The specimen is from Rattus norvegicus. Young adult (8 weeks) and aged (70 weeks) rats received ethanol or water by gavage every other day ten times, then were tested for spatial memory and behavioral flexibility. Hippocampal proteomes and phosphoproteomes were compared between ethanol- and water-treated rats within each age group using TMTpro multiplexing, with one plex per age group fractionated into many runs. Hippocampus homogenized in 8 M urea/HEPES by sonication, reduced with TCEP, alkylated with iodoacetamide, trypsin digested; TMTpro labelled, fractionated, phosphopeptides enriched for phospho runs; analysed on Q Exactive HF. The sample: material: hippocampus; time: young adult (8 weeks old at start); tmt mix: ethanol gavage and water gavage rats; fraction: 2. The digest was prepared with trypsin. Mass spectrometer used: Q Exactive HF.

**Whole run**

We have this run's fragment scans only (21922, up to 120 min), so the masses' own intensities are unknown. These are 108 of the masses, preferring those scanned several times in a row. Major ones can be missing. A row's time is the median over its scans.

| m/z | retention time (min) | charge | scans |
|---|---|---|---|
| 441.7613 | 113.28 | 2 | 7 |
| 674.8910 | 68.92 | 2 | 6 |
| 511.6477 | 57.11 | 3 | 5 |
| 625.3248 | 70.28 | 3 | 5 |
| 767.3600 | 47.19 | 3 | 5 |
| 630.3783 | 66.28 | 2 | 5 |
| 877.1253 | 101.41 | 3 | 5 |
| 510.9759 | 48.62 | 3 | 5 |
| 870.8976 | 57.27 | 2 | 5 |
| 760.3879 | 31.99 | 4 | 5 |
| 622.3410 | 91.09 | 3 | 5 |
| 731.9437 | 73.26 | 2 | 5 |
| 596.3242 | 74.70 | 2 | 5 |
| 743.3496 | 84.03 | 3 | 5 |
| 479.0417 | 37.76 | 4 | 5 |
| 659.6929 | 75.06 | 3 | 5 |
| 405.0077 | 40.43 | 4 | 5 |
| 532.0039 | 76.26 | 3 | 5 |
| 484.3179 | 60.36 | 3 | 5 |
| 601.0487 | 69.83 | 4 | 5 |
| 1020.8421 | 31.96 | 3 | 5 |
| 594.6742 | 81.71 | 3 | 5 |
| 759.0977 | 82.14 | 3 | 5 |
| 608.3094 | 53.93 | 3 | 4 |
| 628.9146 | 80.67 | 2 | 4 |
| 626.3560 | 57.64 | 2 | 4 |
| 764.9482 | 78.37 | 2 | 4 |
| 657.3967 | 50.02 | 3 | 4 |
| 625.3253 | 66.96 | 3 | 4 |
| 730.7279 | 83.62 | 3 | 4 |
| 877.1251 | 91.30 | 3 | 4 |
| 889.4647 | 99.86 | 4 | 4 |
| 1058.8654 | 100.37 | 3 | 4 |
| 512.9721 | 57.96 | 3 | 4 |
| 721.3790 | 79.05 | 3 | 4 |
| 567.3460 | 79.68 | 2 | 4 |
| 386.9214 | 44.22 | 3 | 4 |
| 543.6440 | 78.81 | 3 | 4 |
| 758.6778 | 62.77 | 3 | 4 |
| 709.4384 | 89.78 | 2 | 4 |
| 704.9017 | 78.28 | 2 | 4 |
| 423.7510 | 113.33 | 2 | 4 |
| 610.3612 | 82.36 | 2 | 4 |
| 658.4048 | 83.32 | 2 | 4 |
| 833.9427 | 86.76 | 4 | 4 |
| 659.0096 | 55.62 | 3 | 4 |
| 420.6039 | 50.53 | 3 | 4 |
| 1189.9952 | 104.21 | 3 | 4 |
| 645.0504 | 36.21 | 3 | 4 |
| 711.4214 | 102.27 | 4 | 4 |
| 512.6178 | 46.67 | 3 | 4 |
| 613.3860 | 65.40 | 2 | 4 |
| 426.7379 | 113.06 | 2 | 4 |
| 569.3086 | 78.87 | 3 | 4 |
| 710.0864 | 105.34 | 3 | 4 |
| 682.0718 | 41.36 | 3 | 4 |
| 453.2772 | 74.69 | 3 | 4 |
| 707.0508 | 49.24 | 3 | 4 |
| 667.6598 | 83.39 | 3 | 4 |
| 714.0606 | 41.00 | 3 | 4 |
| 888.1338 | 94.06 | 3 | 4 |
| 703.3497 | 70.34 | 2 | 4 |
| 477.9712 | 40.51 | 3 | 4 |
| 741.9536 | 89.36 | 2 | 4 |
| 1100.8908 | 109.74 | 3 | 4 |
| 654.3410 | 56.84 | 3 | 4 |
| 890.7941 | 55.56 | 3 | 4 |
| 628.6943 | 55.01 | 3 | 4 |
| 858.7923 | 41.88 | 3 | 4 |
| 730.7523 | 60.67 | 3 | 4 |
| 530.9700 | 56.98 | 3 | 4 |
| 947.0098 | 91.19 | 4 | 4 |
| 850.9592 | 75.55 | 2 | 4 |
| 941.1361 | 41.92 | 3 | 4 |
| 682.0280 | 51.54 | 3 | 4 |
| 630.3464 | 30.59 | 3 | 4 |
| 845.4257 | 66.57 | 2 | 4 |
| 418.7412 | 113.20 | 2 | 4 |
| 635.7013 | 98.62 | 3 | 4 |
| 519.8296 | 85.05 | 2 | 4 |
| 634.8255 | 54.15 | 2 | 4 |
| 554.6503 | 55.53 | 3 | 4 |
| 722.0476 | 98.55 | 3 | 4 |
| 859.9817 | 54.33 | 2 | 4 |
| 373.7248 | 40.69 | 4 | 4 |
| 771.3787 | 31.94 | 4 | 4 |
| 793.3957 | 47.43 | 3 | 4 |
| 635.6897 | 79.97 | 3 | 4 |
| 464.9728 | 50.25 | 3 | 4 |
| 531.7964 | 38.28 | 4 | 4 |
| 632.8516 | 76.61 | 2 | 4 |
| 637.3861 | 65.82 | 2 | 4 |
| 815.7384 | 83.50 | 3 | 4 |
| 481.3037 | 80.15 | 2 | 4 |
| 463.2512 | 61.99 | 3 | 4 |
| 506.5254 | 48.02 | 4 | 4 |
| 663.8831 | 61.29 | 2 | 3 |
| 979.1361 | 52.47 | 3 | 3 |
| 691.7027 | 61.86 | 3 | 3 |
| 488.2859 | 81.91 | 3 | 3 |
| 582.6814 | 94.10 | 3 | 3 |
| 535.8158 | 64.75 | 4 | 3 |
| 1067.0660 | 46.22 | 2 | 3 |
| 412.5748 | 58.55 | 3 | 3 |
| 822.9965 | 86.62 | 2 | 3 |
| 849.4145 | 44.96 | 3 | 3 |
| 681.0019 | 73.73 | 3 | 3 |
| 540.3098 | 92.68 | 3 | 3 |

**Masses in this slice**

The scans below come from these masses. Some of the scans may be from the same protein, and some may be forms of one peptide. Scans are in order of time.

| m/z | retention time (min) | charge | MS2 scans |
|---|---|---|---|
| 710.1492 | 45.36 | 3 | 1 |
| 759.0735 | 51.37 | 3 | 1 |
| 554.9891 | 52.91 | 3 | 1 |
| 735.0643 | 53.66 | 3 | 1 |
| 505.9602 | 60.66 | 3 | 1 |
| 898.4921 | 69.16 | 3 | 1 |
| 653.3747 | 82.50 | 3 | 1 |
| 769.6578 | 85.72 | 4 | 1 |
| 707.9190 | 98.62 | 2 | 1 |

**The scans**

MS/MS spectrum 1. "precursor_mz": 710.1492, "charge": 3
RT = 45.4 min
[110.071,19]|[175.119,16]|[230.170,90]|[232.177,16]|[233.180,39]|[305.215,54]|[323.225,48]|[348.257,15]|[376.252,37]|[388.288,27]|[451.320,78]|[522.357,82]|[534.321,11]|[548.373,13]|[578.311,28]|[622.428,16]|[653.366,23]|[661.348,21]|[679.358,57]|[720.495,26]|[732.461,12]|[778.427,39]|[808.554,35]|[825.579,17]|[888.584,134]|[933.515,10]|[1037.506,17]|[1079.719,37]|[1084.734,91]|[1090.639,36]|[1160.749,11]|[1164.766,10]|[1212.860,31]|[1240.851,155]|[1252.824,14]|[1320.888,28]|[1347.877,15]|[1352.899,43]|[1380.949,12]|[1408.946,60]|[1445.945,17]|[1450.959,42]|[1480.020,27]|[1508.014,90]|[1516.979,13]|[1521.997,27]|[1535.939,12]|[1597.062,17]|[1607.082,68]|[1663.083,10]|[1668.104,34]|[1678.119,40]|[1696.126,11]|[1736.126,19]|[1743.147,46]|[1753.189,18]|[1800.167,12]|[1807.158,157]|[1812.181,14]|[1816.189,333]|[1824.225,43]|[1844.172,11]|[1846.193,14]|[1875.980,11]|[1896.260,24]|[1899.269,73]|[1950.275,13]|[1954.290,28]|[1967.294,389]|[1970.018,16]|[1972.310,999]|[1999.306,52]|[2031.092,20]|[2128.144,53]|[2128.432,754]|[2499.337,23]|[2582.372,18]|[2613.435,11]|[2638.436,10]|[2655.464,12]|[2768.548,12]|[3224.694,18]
Best match: (tmtpro)-AK(tmtpro)K(tmtpro)PAVVAK(tmtpro) (99%)
From: Elongation factor 1-beta (Eef1b2, A6IPG1)
Ion assignments: 305.22 -> whole tag, 348.26 -> a1+, 376.25 -> b1+, 451.32 -> y1+, 522.36 -> y2+, 720.50 -> y4+, 808.55 -> b2+, 888.58 -> y6+, 1212.86 -> a3+, 1240.85 -> b3+, 1320.89 -> y7+, 1380.95 -> a5+, 1408.95 -> b5+, 1480.02 -> a6+, 1508.01 -> b6+, 1607.08 -> b7+, 1678.12 -> b8+, 1753.19 -> y8+, 2128.43 -> prec+

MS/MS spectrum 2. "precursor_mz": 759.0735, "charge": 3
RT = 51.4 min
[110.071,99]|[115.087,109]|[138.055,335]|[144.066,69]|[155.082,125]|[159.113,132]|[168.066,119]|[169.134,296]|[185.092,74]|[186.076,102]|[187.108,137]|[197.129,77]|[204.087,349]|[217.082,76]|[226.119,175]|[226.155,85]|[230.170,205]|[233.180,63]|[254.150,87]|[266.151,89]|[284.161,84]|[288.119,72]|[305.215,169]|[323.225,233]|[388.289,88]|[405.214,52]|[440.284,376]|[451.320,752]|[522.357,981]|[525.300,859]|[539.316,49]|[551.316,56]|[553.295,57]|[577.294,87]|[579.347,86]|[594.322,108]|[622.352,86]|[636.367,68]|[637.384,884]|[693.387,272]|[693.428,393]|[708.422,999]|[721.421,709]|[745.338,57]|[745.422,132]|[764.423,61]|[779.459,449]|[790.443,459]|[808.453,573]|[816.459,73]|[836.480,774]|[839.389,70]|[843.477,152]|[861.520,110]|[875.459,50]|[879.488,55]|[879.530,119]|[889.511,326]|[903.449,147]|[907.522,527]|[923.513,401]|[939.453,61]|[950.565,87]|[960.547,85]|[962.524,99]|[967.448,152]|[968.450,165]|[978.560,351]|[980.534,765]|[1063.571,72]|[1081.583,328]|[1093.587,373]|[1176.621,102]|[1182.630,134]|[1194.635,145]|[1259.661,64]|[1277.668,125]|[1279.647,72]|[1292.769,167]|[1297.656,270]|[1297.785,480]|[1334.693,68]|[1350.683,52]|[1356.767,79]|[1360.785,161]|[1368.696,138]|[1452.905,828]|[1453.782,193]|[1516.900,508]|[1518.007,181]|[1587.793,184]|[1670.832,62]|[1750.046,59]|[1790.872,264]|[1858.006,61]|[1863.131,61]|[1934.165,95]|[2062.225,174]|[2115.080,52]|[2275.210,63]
Best match: (tmtpro)-YGPVSVADTTGSGAADAK(tmtpro) (99%)
From: Elongation factor 1-beta (Eef1b2, A6IPG1)
Ion assignments: 155.08 -> int GP, 159.11 -> int VS-CO, 169.13 -> int PV-CO, 187.11 -> int VS, 197.13 -> int PV, 217.08 -> int DT, 254.15 -> int GPV, 266.15 -> int PVS-H2O, 284.16 -> int PVS, 288.12 -> int ADT, 305.22 -> whole tag, 440.28 -> a1+, 451.32 -> y1+, 522.36 -> y2+, 525.30 -> b2+, 622.35 -> b3+, 637.38 -> y3+, 693.43 -> a4+, 708.42 -> y4+, 721.42 -> b4+, 779.46 -> y5+, 790.44 -> b5-H2O+, 808.45 -> b5+, 836.48 -> y6+, 879.53 -> a6+, 889.51 -> b6-H2O+, 907.52 -> b6+, 923.51 -> y7+, 950.57 -> a7+, 960.55 -> b7-H2O+, 962.52 -> y8-H2O+, 978.56 -> b7+, 980.53 -> y8+, 1063.57 -> y9-H2O+, 1081.58 -> y9+, 1093.59 -> b8+, 1176.62 -> b9-H2O+, 1182.63 -> y10+, 1194.64 -> b9+, 1277.67 -> b10-H2O+, 1279.65 -> y11-H2O+, 1297.66 -> y11+, 1334.69 -> b11-H2O+, 1350.68 -> y12-H2O+, 1368.70 -> y12+, 2275.21 -> prec+

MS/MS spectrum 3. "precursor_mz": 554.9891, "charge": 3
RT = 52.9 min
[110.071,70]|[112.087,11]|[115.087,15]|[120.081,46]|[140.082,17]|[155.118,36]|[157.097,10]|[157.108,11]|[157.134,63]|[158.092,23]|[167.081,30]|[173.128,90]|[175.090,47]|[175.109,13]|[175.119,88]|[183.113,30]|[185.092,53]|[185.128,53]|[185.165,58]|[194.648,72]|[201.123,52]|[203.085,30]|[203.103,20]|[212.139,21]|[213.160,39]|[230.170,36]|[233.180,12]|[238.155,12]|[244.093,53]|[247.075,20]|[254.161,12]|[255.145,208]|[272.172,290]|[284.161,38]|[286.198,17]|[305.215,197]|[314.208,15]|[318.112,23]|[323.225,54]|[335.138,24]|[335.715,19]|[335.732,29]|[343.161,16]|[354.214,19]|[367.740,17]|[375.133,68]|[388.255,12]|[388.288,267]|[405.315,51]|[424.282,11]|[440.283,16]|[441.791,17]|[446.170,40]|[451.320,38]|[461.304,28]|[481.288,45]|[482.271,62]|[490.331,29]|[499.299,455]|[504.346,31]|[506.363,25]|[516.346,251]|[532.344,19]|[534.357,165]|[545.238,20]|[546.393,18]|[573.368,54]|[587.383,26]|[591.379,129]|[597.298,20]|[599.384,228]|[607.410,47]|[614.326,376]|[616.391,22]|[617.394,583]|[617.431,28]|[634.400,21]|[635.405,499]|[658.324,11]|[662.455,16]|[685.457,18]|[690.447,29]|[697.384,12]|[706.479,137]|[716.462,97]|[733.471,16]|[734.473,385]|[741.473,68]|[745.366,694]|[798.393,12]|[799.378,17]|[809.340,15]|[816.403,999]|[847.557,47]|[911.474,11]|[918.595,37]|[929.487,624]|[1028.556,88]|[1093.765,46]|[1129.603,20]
Best match: K(tmtpro)TTVLAMDQVPR (95%)
From: proton-translocating NAD(P)(+) transhydrogenase (Nnt, A0A8I6A0P0)
Ion assignments: 112.09 -> imm R-NH3, 157.11 -> y1-H2O+, 157.13 -> int LA-CO, 158.09 -> y1-NH3+, 173.13 -> int TV-CO, 175.09 -> int AM-CO, 175.11 -> int TT-CO, 175.12 -> y1+, 183.11 -> int TV-H2O, 185.09 -> int TT-H2O, 185.13 -> int LA, 185.17 -> int VL-CO, 201.12 -> int TV, 203.09 -> int AM, 203.10 -> int TT, 213.16 -> int VL, 244.09 -> int DQ, 247.08 -> int MD, 254.16 -> y2-H2O+, 255.15 -> y2-NH3+, 272.17 -> y2+, 305.22 -> whole tag, 314.21 -> int TVL, 318.11 -> int AMD, 343.16 -> int DQV, 354.21 -> y3-NH3+, 367.74 -> b4++, 375.13 -> int MDQ, 405.32 -> a1+, 424.28 -> b5++, 446.17 -> int AMDQ, 481.29 -> y4-H2O+, 482.27 -> y4-NH3+, 499.30 -> y4+, 506.36 -> a2+, 516.35 -> b2-H2O+, 534.36 -> b2+, 597.30 -> y5-NH3+, 607.41 -> a3+, 614.33 -> y5+, 617.39 -> b3-H2O+, 635.41 -> b3+, 706.48 -> a4+, 716.46 -> b4-H2O+, 734.47 -> b4+, 745.37 -> y6+, 798.39 -> y7-H2O+, 799.38 -> y7-NH3+, 816.40 -> y7+, 847.56 -> b5+, 911.47 -> y8-H2O+, 918.60 -> b6+, 929.49 -> y8+, 1028.56 -> y9+, 1129.60 -> y10+

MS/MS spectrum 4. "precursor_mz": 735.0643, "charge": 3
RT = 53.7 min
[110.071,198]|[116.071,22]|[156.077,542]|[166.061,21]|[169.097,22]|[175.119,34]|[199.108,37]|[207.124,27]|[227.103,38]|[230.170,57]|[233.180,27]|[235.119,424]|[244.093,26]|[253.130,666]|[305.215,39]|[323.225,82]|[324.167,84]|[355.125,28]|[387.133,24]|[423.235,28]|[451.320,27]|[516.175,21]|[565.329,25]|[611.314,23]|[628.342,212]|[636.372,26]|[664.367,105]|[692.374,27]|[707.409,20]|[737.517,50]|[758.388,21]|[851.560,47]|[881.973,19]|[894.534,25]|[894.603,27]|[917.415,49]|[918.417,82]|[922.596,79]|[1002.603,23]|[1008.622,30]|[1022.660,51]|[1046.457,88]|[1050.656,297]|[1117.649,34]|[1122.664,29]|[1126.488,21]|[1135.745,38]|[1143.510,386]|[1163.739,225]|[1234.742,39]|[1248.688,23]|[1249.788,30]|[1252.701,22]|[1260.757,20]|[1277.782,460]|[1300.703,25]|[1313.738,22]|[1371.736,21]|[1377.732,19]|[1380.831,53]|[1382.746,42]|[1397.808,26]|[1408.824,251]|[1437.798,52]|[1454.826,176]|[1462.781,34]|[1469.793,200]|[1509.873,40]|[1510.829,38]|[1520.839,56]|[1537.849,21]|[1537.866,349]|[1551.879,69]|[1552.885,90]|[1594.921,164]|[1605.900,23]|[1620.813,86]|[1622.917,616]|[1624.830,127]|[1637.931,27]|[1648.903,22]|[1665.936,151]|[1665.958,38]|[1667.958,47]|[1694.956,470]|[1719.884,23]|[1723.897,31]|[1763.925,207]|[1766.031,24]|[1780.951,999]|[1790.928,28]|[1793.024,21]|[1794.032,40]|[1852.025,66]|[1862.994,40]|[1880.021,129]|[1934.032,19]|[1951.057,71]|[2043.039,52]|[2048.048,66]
Best match: (tmtpro)-K(tmtpro)NAQLNMEQDVAPH (99%)
From: Nicotinamide phosphoribosyltransferase (Nampt, Q80Z29)
Ion assignments: 110.07 -> imm H, 156.08 -> y1+, 169.10 -> int AP, 235.12 -> y2-H2O+, 244.09 -> int QD, 253.13 -> y2+, 305.22 -> whole tag, 324.17 -> y3+, 423.24 -> y4+, 737.52 -> b1+, 851.56 -> b2+, 881.97 -> b10-H2O++, 894.60 -> a3+, 922.60 -> b3+, 1022.66 -> a4+, 1050.66 -> b4+, 1135.75 -> a5+, 1163.74 -> b5+, 1249.79 -> a6+, 1260.76 -> b6-NH3+, 1277.78 -> b6+, 1380.83 -> a7+, 1408.82 -> b7+, 1509.87 -> a8+, 1520.84 -> b8-NH3+, 1537.87 -> b8+, 1637.93 -> a9+, 1648.90 -> b9-NH3+, 1665.94 -> b9+, 1763.93 -> b10-NH3+, 1780.95 -> b10+, 1852.03 -> a11+, 1862.99 -> b11-NH3+, 1880.02 -> b11+, 1934.03 -> b12-NH3+, 1951.06 -> b12+

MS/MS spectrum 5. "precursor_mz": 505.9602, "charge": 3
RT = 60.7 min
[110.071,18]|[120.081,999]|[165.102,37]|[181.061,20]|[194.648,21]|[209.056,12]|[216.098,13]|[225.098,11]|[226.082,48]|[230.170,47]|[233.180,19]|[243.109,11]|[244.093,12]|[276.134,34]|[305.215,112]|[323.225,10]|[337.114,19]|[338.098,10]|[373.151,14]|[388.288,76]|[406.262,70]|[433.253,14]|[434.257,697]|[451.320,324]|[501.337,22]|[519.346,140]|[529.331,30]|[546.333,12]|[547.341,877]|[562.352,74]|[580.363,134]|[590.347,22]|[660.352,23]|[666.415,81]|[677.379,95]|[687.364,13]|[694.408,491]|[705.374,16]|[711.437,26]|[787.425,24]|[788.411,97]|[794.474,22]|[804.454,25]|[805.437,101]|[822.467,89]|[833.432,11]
Best match: (tmtpro)-EIFQNEK(tmtpro) (99%)
From: proton-translocating NAD(P)(+) transhydrogenase (Nnt, A0A8I6A0P0)
Ion assignments: 120.08 -> imm F, 216.10 -> int NE-CO, 226.08 -> int NE-H2O, 243.11 -> int QN, 244.09 -> int NE, 276.13 -> int FQ, 305.22 -> whole tag, 406.26 -> a1+, 434.26 -> b1+, 451.32 -> y1+, 519.35 -> a2+, 529.33 -> b2-H2O+, 547.34 -> b2+, 562.35 -> y2-H2O+, 580.36 -> y2+, 666.42 -> a3+, 677.38 -> y3-NH3+, 694.41 -> b3+, 794.47 -> a4+, 804.45 -> b4-H2O+, 805.44 -> b4-NH3+, 822.47 -> b4+

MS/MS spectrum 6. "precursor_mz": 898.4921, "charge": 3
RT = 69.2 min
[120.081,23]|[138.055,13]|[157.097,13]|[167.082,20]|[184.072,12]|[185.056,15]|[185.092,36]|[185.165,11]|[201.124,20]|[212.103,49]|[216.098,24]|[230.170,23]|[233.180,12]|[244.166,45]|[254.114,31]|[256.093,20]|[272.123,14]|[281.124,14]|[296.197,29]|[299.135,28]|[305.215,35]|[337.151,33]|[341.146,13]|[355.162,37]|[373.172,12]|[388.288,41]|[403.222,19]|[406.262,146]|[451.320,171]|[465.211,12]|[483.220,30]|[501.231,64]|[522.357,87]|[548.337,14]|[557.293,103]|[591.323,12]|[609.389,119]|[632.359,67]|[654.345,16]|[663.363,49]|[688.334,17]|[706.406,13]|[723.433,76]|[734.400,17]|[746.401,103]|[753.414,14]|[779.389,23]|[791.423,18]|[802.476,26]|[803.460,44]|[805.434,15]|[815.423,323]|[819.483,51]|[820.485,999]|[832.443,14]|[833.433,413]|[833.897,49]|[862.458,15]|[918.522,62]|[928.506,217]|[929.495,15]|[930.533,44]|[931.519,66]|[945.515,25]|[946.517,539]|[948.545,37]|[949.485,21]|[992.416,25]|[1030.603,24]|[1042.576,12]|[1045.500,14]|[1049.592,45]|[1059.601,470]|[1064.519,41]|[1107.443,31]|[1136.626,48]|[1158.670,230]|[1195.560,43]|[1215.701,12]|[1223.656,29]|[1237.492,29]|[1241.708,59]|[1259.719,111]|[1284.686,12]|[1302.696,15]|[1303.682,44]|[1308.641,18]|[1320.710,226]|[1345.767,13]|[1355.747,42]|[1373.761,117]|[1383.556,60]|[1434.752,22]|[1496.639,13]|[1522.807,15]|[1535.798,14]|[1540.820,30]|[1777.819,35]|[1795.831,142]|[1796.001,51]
Best match: (tmtpro)-TPENSLIVTNPSSTQPNSAK(tmtpro) (99%)
From: Voltage-dependent P/Q-type calcium channel subunit alpha (Cacna1a, A0A0G2JXK1)
Ion assignments: 157.10 -> int PS-CO, 167.08 -> int PS-H2O, 185.09 -> int PS, 201.12 -> int SL, 212.10 -> int NP, 216.10 -> int TN, 254.11 -> int PSS-H2O, 272.12 -> int PSS, 281.12 -> int NPS-H2O, 299.14 -> int NPS, 305.22 -> whole tag, 341.15 -> int PEN, 373.17 -> int PSST, 406.26 -> b1+, 451.32 -> y1+, 501.23 -> int PSSTQ, 522.36 -> y2+, 609.39 -> y3+, 632.36 -> b3+, 654.35 -> int PENSLI, 706.41 -> y4-NH3+, 723.43 -> y4+, 746.40 -> b4+, 802.48 -> y5-H2O+, 803.46 -> y5-NH3+, 805.43 -> a5+, 815.42 -> b5-H2O+, 820.49 -> y5+, 833.43 -> b5+, 918.52 -> a6+, 928.51 -> b6-H2O+, 929.50 -> b6-NH3+, 930.53 -> y6-H2O+, 931.52 -> y6-NH3+, 946.52 -> b6+, 948.55 -> y6+, 1042.58 -> b7-NH3+, 1049.59 -> y7+, 1059.60 -> b7+, 1136.63 -> y8+, 1158.67 -> b8+, 1223.66 -> y9+, 1241.71 -> b9-H2O+, 1259.72 -> b9+, 1302.70 -> y10-H2O+, 1303.68 -> y10-NH3+, 1320.71 -> y10+, 1345.77 -> a10+, 1355.75 -> b10-H2O+, 1373.76 -> b10+, 1434.75 -> y11+, 1535.80 -> y12+, 1540.82 -> b12-NH3+

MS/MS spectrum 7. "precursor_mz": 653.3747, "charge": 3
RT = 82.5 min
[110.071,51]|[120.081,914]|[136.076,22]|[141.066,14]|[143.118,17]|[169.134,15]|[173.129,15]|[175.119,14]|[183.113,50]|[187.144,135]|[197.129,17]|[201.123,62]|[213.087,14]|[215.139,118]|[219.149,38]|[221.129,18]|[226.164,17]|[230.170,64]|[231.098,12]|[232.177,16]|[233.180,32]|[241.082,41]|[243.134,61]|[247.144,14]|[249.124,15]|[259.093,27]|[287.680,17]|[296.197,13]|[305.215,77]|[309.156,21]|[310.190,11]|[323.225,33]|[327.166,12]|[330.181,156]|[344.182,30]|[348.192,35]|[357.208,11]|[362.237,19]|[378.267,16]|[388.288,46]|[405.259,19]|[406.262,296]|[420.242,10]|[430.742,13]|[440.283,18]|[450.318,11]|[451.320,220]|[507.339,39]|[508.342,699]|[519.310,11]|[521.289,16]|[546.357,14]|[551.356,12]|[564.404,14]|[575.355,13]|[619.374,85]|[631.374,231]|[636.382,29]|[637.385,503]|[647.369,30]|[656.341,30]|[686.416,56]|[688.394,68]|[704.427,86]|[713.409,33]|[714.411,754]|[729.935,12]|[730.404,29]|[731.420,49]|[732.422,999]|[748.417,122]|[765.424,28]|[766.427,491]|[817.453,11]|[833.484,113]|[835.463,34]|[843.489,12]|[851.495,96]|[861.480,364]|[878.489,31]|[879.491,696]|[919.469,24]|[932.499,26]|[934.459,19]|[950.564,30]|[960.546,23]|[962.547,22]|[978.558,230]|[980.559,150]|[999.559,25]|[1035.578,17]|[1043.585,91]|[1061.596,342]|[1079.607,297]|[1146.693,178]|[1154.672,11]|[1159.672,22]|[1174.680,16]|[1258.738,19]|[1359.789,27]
Best match: (tmtpro)-TPAGTFVTLEEGK(tmtpro) (99%)
From: Nicotinamide phosphoribosyltransferase (Nampt, Q80Z29)
Ion assignments: 120.08 -> imm F, 173.13 -> int VT-CO, 183.11 -> int VT-H2O, 187.14 -> int TL-CO, 197.13 -> int TL-H2O, 201.12 -> int VT, 215.14 -> int TL, 219.15 -> int FV-CO, 221.13 -> int TF-CO, 226.16 -> y1++, 231.10 -> int EE-CO, 241.08 -> int EE-H2O, 243.13 -> int LE, 247.14 -> int FV, 249.12 -> int TF, 259.09 -> int EE, 305.22 -> whole tag, 310.19 -> y3-H2O++, 327.17 -> int PAGT, 330.18 -> int TFV-H2O, 344.18 -> int TLE, 348.19 -> int TFV, 378.27 -> a1+, 406.26 -> b1+, 451.32 -> y1+, 508.34 -> y2+, 546.36 -> a3+, 619.37 -> y3-H2O+, 631.37 -> b4+, 637.39 -> y3+, 647.37 -> prec-H2O+++, 704.43 -> a5+, 714.41 -> b5-H2O+, 732.42 -> b5+, 748.42 -> y4-H2O+, 766.43 -> y4+, 851.50 -> a6+, 861.48 -> b6-H2O+, 879.49 -> b6+, 950.56 -> a7+, 960.55 -> b7-H2O+, 962.55 -> y6-H2O+, 978.56 -> b7+, 980.56 -> y6+, 1061.60 -> b8-H2O+, 1079.61 -> b8+, 1174.68 -> b9-H2O+

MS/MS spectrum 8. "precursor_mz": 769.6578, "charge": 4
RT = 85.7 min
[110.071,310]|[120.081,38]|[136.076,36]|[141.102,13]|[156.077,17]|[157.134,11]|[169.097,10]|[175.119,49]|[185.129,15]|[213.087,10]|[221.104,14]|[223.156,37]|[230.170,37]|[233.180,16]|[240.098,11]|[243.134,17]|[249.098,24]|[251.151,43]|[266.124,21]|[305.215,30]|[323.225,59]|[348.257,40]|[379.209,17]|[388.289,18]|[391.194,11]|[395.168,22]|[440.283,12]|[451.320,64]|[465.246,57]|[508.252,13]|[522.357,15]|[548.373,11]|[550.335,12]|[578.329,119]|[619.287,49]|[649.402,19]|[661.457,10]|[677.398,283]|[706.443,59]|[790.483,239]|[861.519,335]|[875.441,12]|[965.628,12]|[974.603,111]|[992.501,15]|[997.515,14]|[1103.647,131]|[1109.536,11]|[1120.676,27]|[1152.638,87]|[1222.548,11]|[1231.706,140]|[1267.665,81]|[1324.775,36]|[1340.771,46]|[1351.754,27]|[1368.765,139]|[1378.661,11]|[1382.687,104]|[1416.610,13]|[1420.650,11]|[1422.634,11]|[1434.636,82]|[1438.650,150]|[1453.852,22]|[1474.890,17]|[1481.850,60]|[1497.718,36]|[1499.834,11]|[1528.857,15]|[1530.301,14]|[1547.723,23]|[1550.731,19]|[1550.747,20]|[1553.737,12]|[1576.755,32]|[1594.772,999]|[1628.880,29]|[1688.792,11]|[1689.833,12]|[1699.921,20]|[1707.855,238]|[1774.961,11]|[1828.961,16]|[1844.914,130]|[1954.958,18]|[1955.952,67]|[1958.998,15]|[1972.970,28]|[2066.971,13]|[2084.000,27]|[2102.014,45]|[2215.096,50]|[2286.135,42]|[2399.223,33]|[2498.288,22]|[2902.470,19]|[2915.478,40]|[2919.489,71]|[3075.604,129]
Best match: (tmtpro)-C(cam)IVLALEQHLPDDDK(tmtpro)TPMSER (99%)
From: Voltage-dependent P/Q-type calcium channel subunit alpha (Cacna1a, A0A0G2JXK1)
Ion assignments: 110.07 -> imm H, 157.13 -> int LA-CO, 175.12 -> y1+, 185.13 -> int LA, 213.09 -> int PD, 223.16 -> int HL-CO, 243.13 -> int LE, 251.15 -> int HL, 266.12 -> int QH, 305.22 -> whole tag, 379.21 -> int QHL, 391.19 -> y3+, 395.17 -> int EQH, 465.25 -> b1+, 508.25 -> int LEQH, 550.34 -> a2+, 578.33 -> b2+, 619.29 -> y5+, 649.40 -> a3+, 677.40 -> b3+, 790.48 -> b4+, 861.52 -> b5+, 875.44 -> int PDDDK(tmtpro), 974.60 -> b6+, 1103.65 -> b7+, 1152.64 -> y7+, 1231.71 -> b8+, 1267.67 -> y8+, 1340.77 -> a9+, 1368.77 -> b9+, 1382.69 -> y9+, 1453.85 -> a10+, 1481.85 -> b10+, 1497.72 -> y10+, 1576.76 -> y11-H2O+, 1594.77 -> y11+, 1689.83 -> y12-H2O+, 1707.86 -> y12+, 1844.91 -> y13+, 1954.96 -> y14-H2O+, 1955.95 -> y14-NH3+, 1972.97 -> y14+, 2084.00 -> y15-H2O+, 2102.01 -> y15+, 2215.10 -> y16+, 2286.14 -> y17+, 2399.22 -> y18+, 2498.29 -> y19+, 3075.60 -> prec+

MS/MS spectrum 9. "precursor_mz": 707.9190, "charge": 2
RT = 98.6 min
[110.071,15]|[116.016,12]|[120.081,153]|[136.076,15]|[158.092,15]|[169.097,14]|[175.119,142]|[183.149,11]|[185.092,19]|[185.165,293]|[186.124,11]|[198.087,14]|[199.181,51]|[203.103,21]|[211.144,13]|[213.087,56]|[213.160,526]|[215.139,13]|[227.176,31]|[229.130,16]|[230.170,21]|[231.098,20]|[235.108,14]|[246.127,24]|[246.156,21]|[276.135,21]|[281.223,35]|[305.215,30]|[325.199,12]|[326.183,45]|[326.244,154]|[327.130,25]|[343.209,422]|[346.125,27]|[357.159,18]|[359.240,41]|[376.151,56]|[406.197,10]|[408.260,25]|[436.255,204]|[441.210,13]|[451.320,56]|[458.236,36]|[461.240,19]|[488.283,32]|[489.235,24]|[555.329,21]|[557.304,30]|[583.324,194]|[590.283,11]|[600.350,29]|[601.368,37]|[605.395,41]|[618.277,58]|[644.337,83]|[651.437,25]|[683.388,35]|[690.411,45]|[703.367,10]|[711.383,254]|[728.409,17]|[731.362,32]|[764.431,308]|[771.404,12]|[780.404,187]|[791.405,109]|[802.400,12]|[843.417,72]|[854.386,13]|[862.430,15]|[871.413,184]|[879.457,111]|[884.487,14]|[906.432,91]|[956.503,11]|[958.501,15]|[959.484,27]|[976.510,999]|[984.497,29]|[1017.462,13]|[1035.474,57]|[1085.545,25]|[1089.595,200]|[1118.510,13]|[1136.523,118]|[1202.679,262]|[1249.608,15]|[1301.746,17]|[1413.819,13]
Best match: no peptide assigned

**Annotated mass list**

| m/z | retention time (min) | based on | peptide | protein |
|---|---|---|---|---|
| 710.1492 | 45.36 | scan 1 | (tmtpro)-AK(tmtpro)K(tmtpro)PAVVAK(tmtpro) | Eef1b2 |
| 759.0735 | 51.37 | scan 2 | (tmtpro)-YGPVSVADTTGSGAADAK(tmtpro) | Eef1b2 |
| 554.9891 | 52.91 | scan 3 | K(tmtpro)TTVLAMDQVPR | Nnt |
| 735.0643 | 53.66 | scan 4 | (tmtpro)-K(tmtpro)NAQLNMEQDVAPH | Nampt |
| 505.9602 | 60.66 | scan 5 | (tmtpro)-EIFQNEK(tmtpro) | Nnt |
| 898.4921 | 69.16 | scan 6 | (tmtpro)-TPENSLIVTNPSSTQPNSAK(tmtpro) | Cacna1a |
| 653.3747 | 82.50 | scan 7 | (tmtpro)-TPAGTFVTLEEGK(tmtpro) | Nampt |
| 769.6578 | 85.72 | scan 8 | (tmtpro)-C(cam)IVLALEQHLPDDDK(tmtpro)TPMSER | Cacna1a |
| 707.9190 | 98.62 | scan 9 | unknown | - |

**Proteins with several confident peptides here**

- Scans 1 and 2: 2 peptides of Elongation factor 1-beta (Eef1b2, A6IPG1). These scans cover residues 79-96 and 131-139 of its 225 residues.
- Scans 3 and 5: 2 peptides of proton-translocating NAD(P)(+) transhydrogenase (Nnt, A0A8I6A0P0). These scans cover residues 119-125 and 226-237 of its 1141 residues.
- Scans 4 and 7: 2 peptides of Nicotinamide phosphoribosyltransferase (Nampt, Q80Z29). These scans cover residues 435-447 and 478-491 of its 491 residues.
- Scans 6 and 8: 2 peptides of Voltage-dependent P/Q-type calcium channel subunit alpha (Cacna1a, A0A0G2JXK1). These scans cover residues 203-223 and 1180-1199 of its 2458 residues.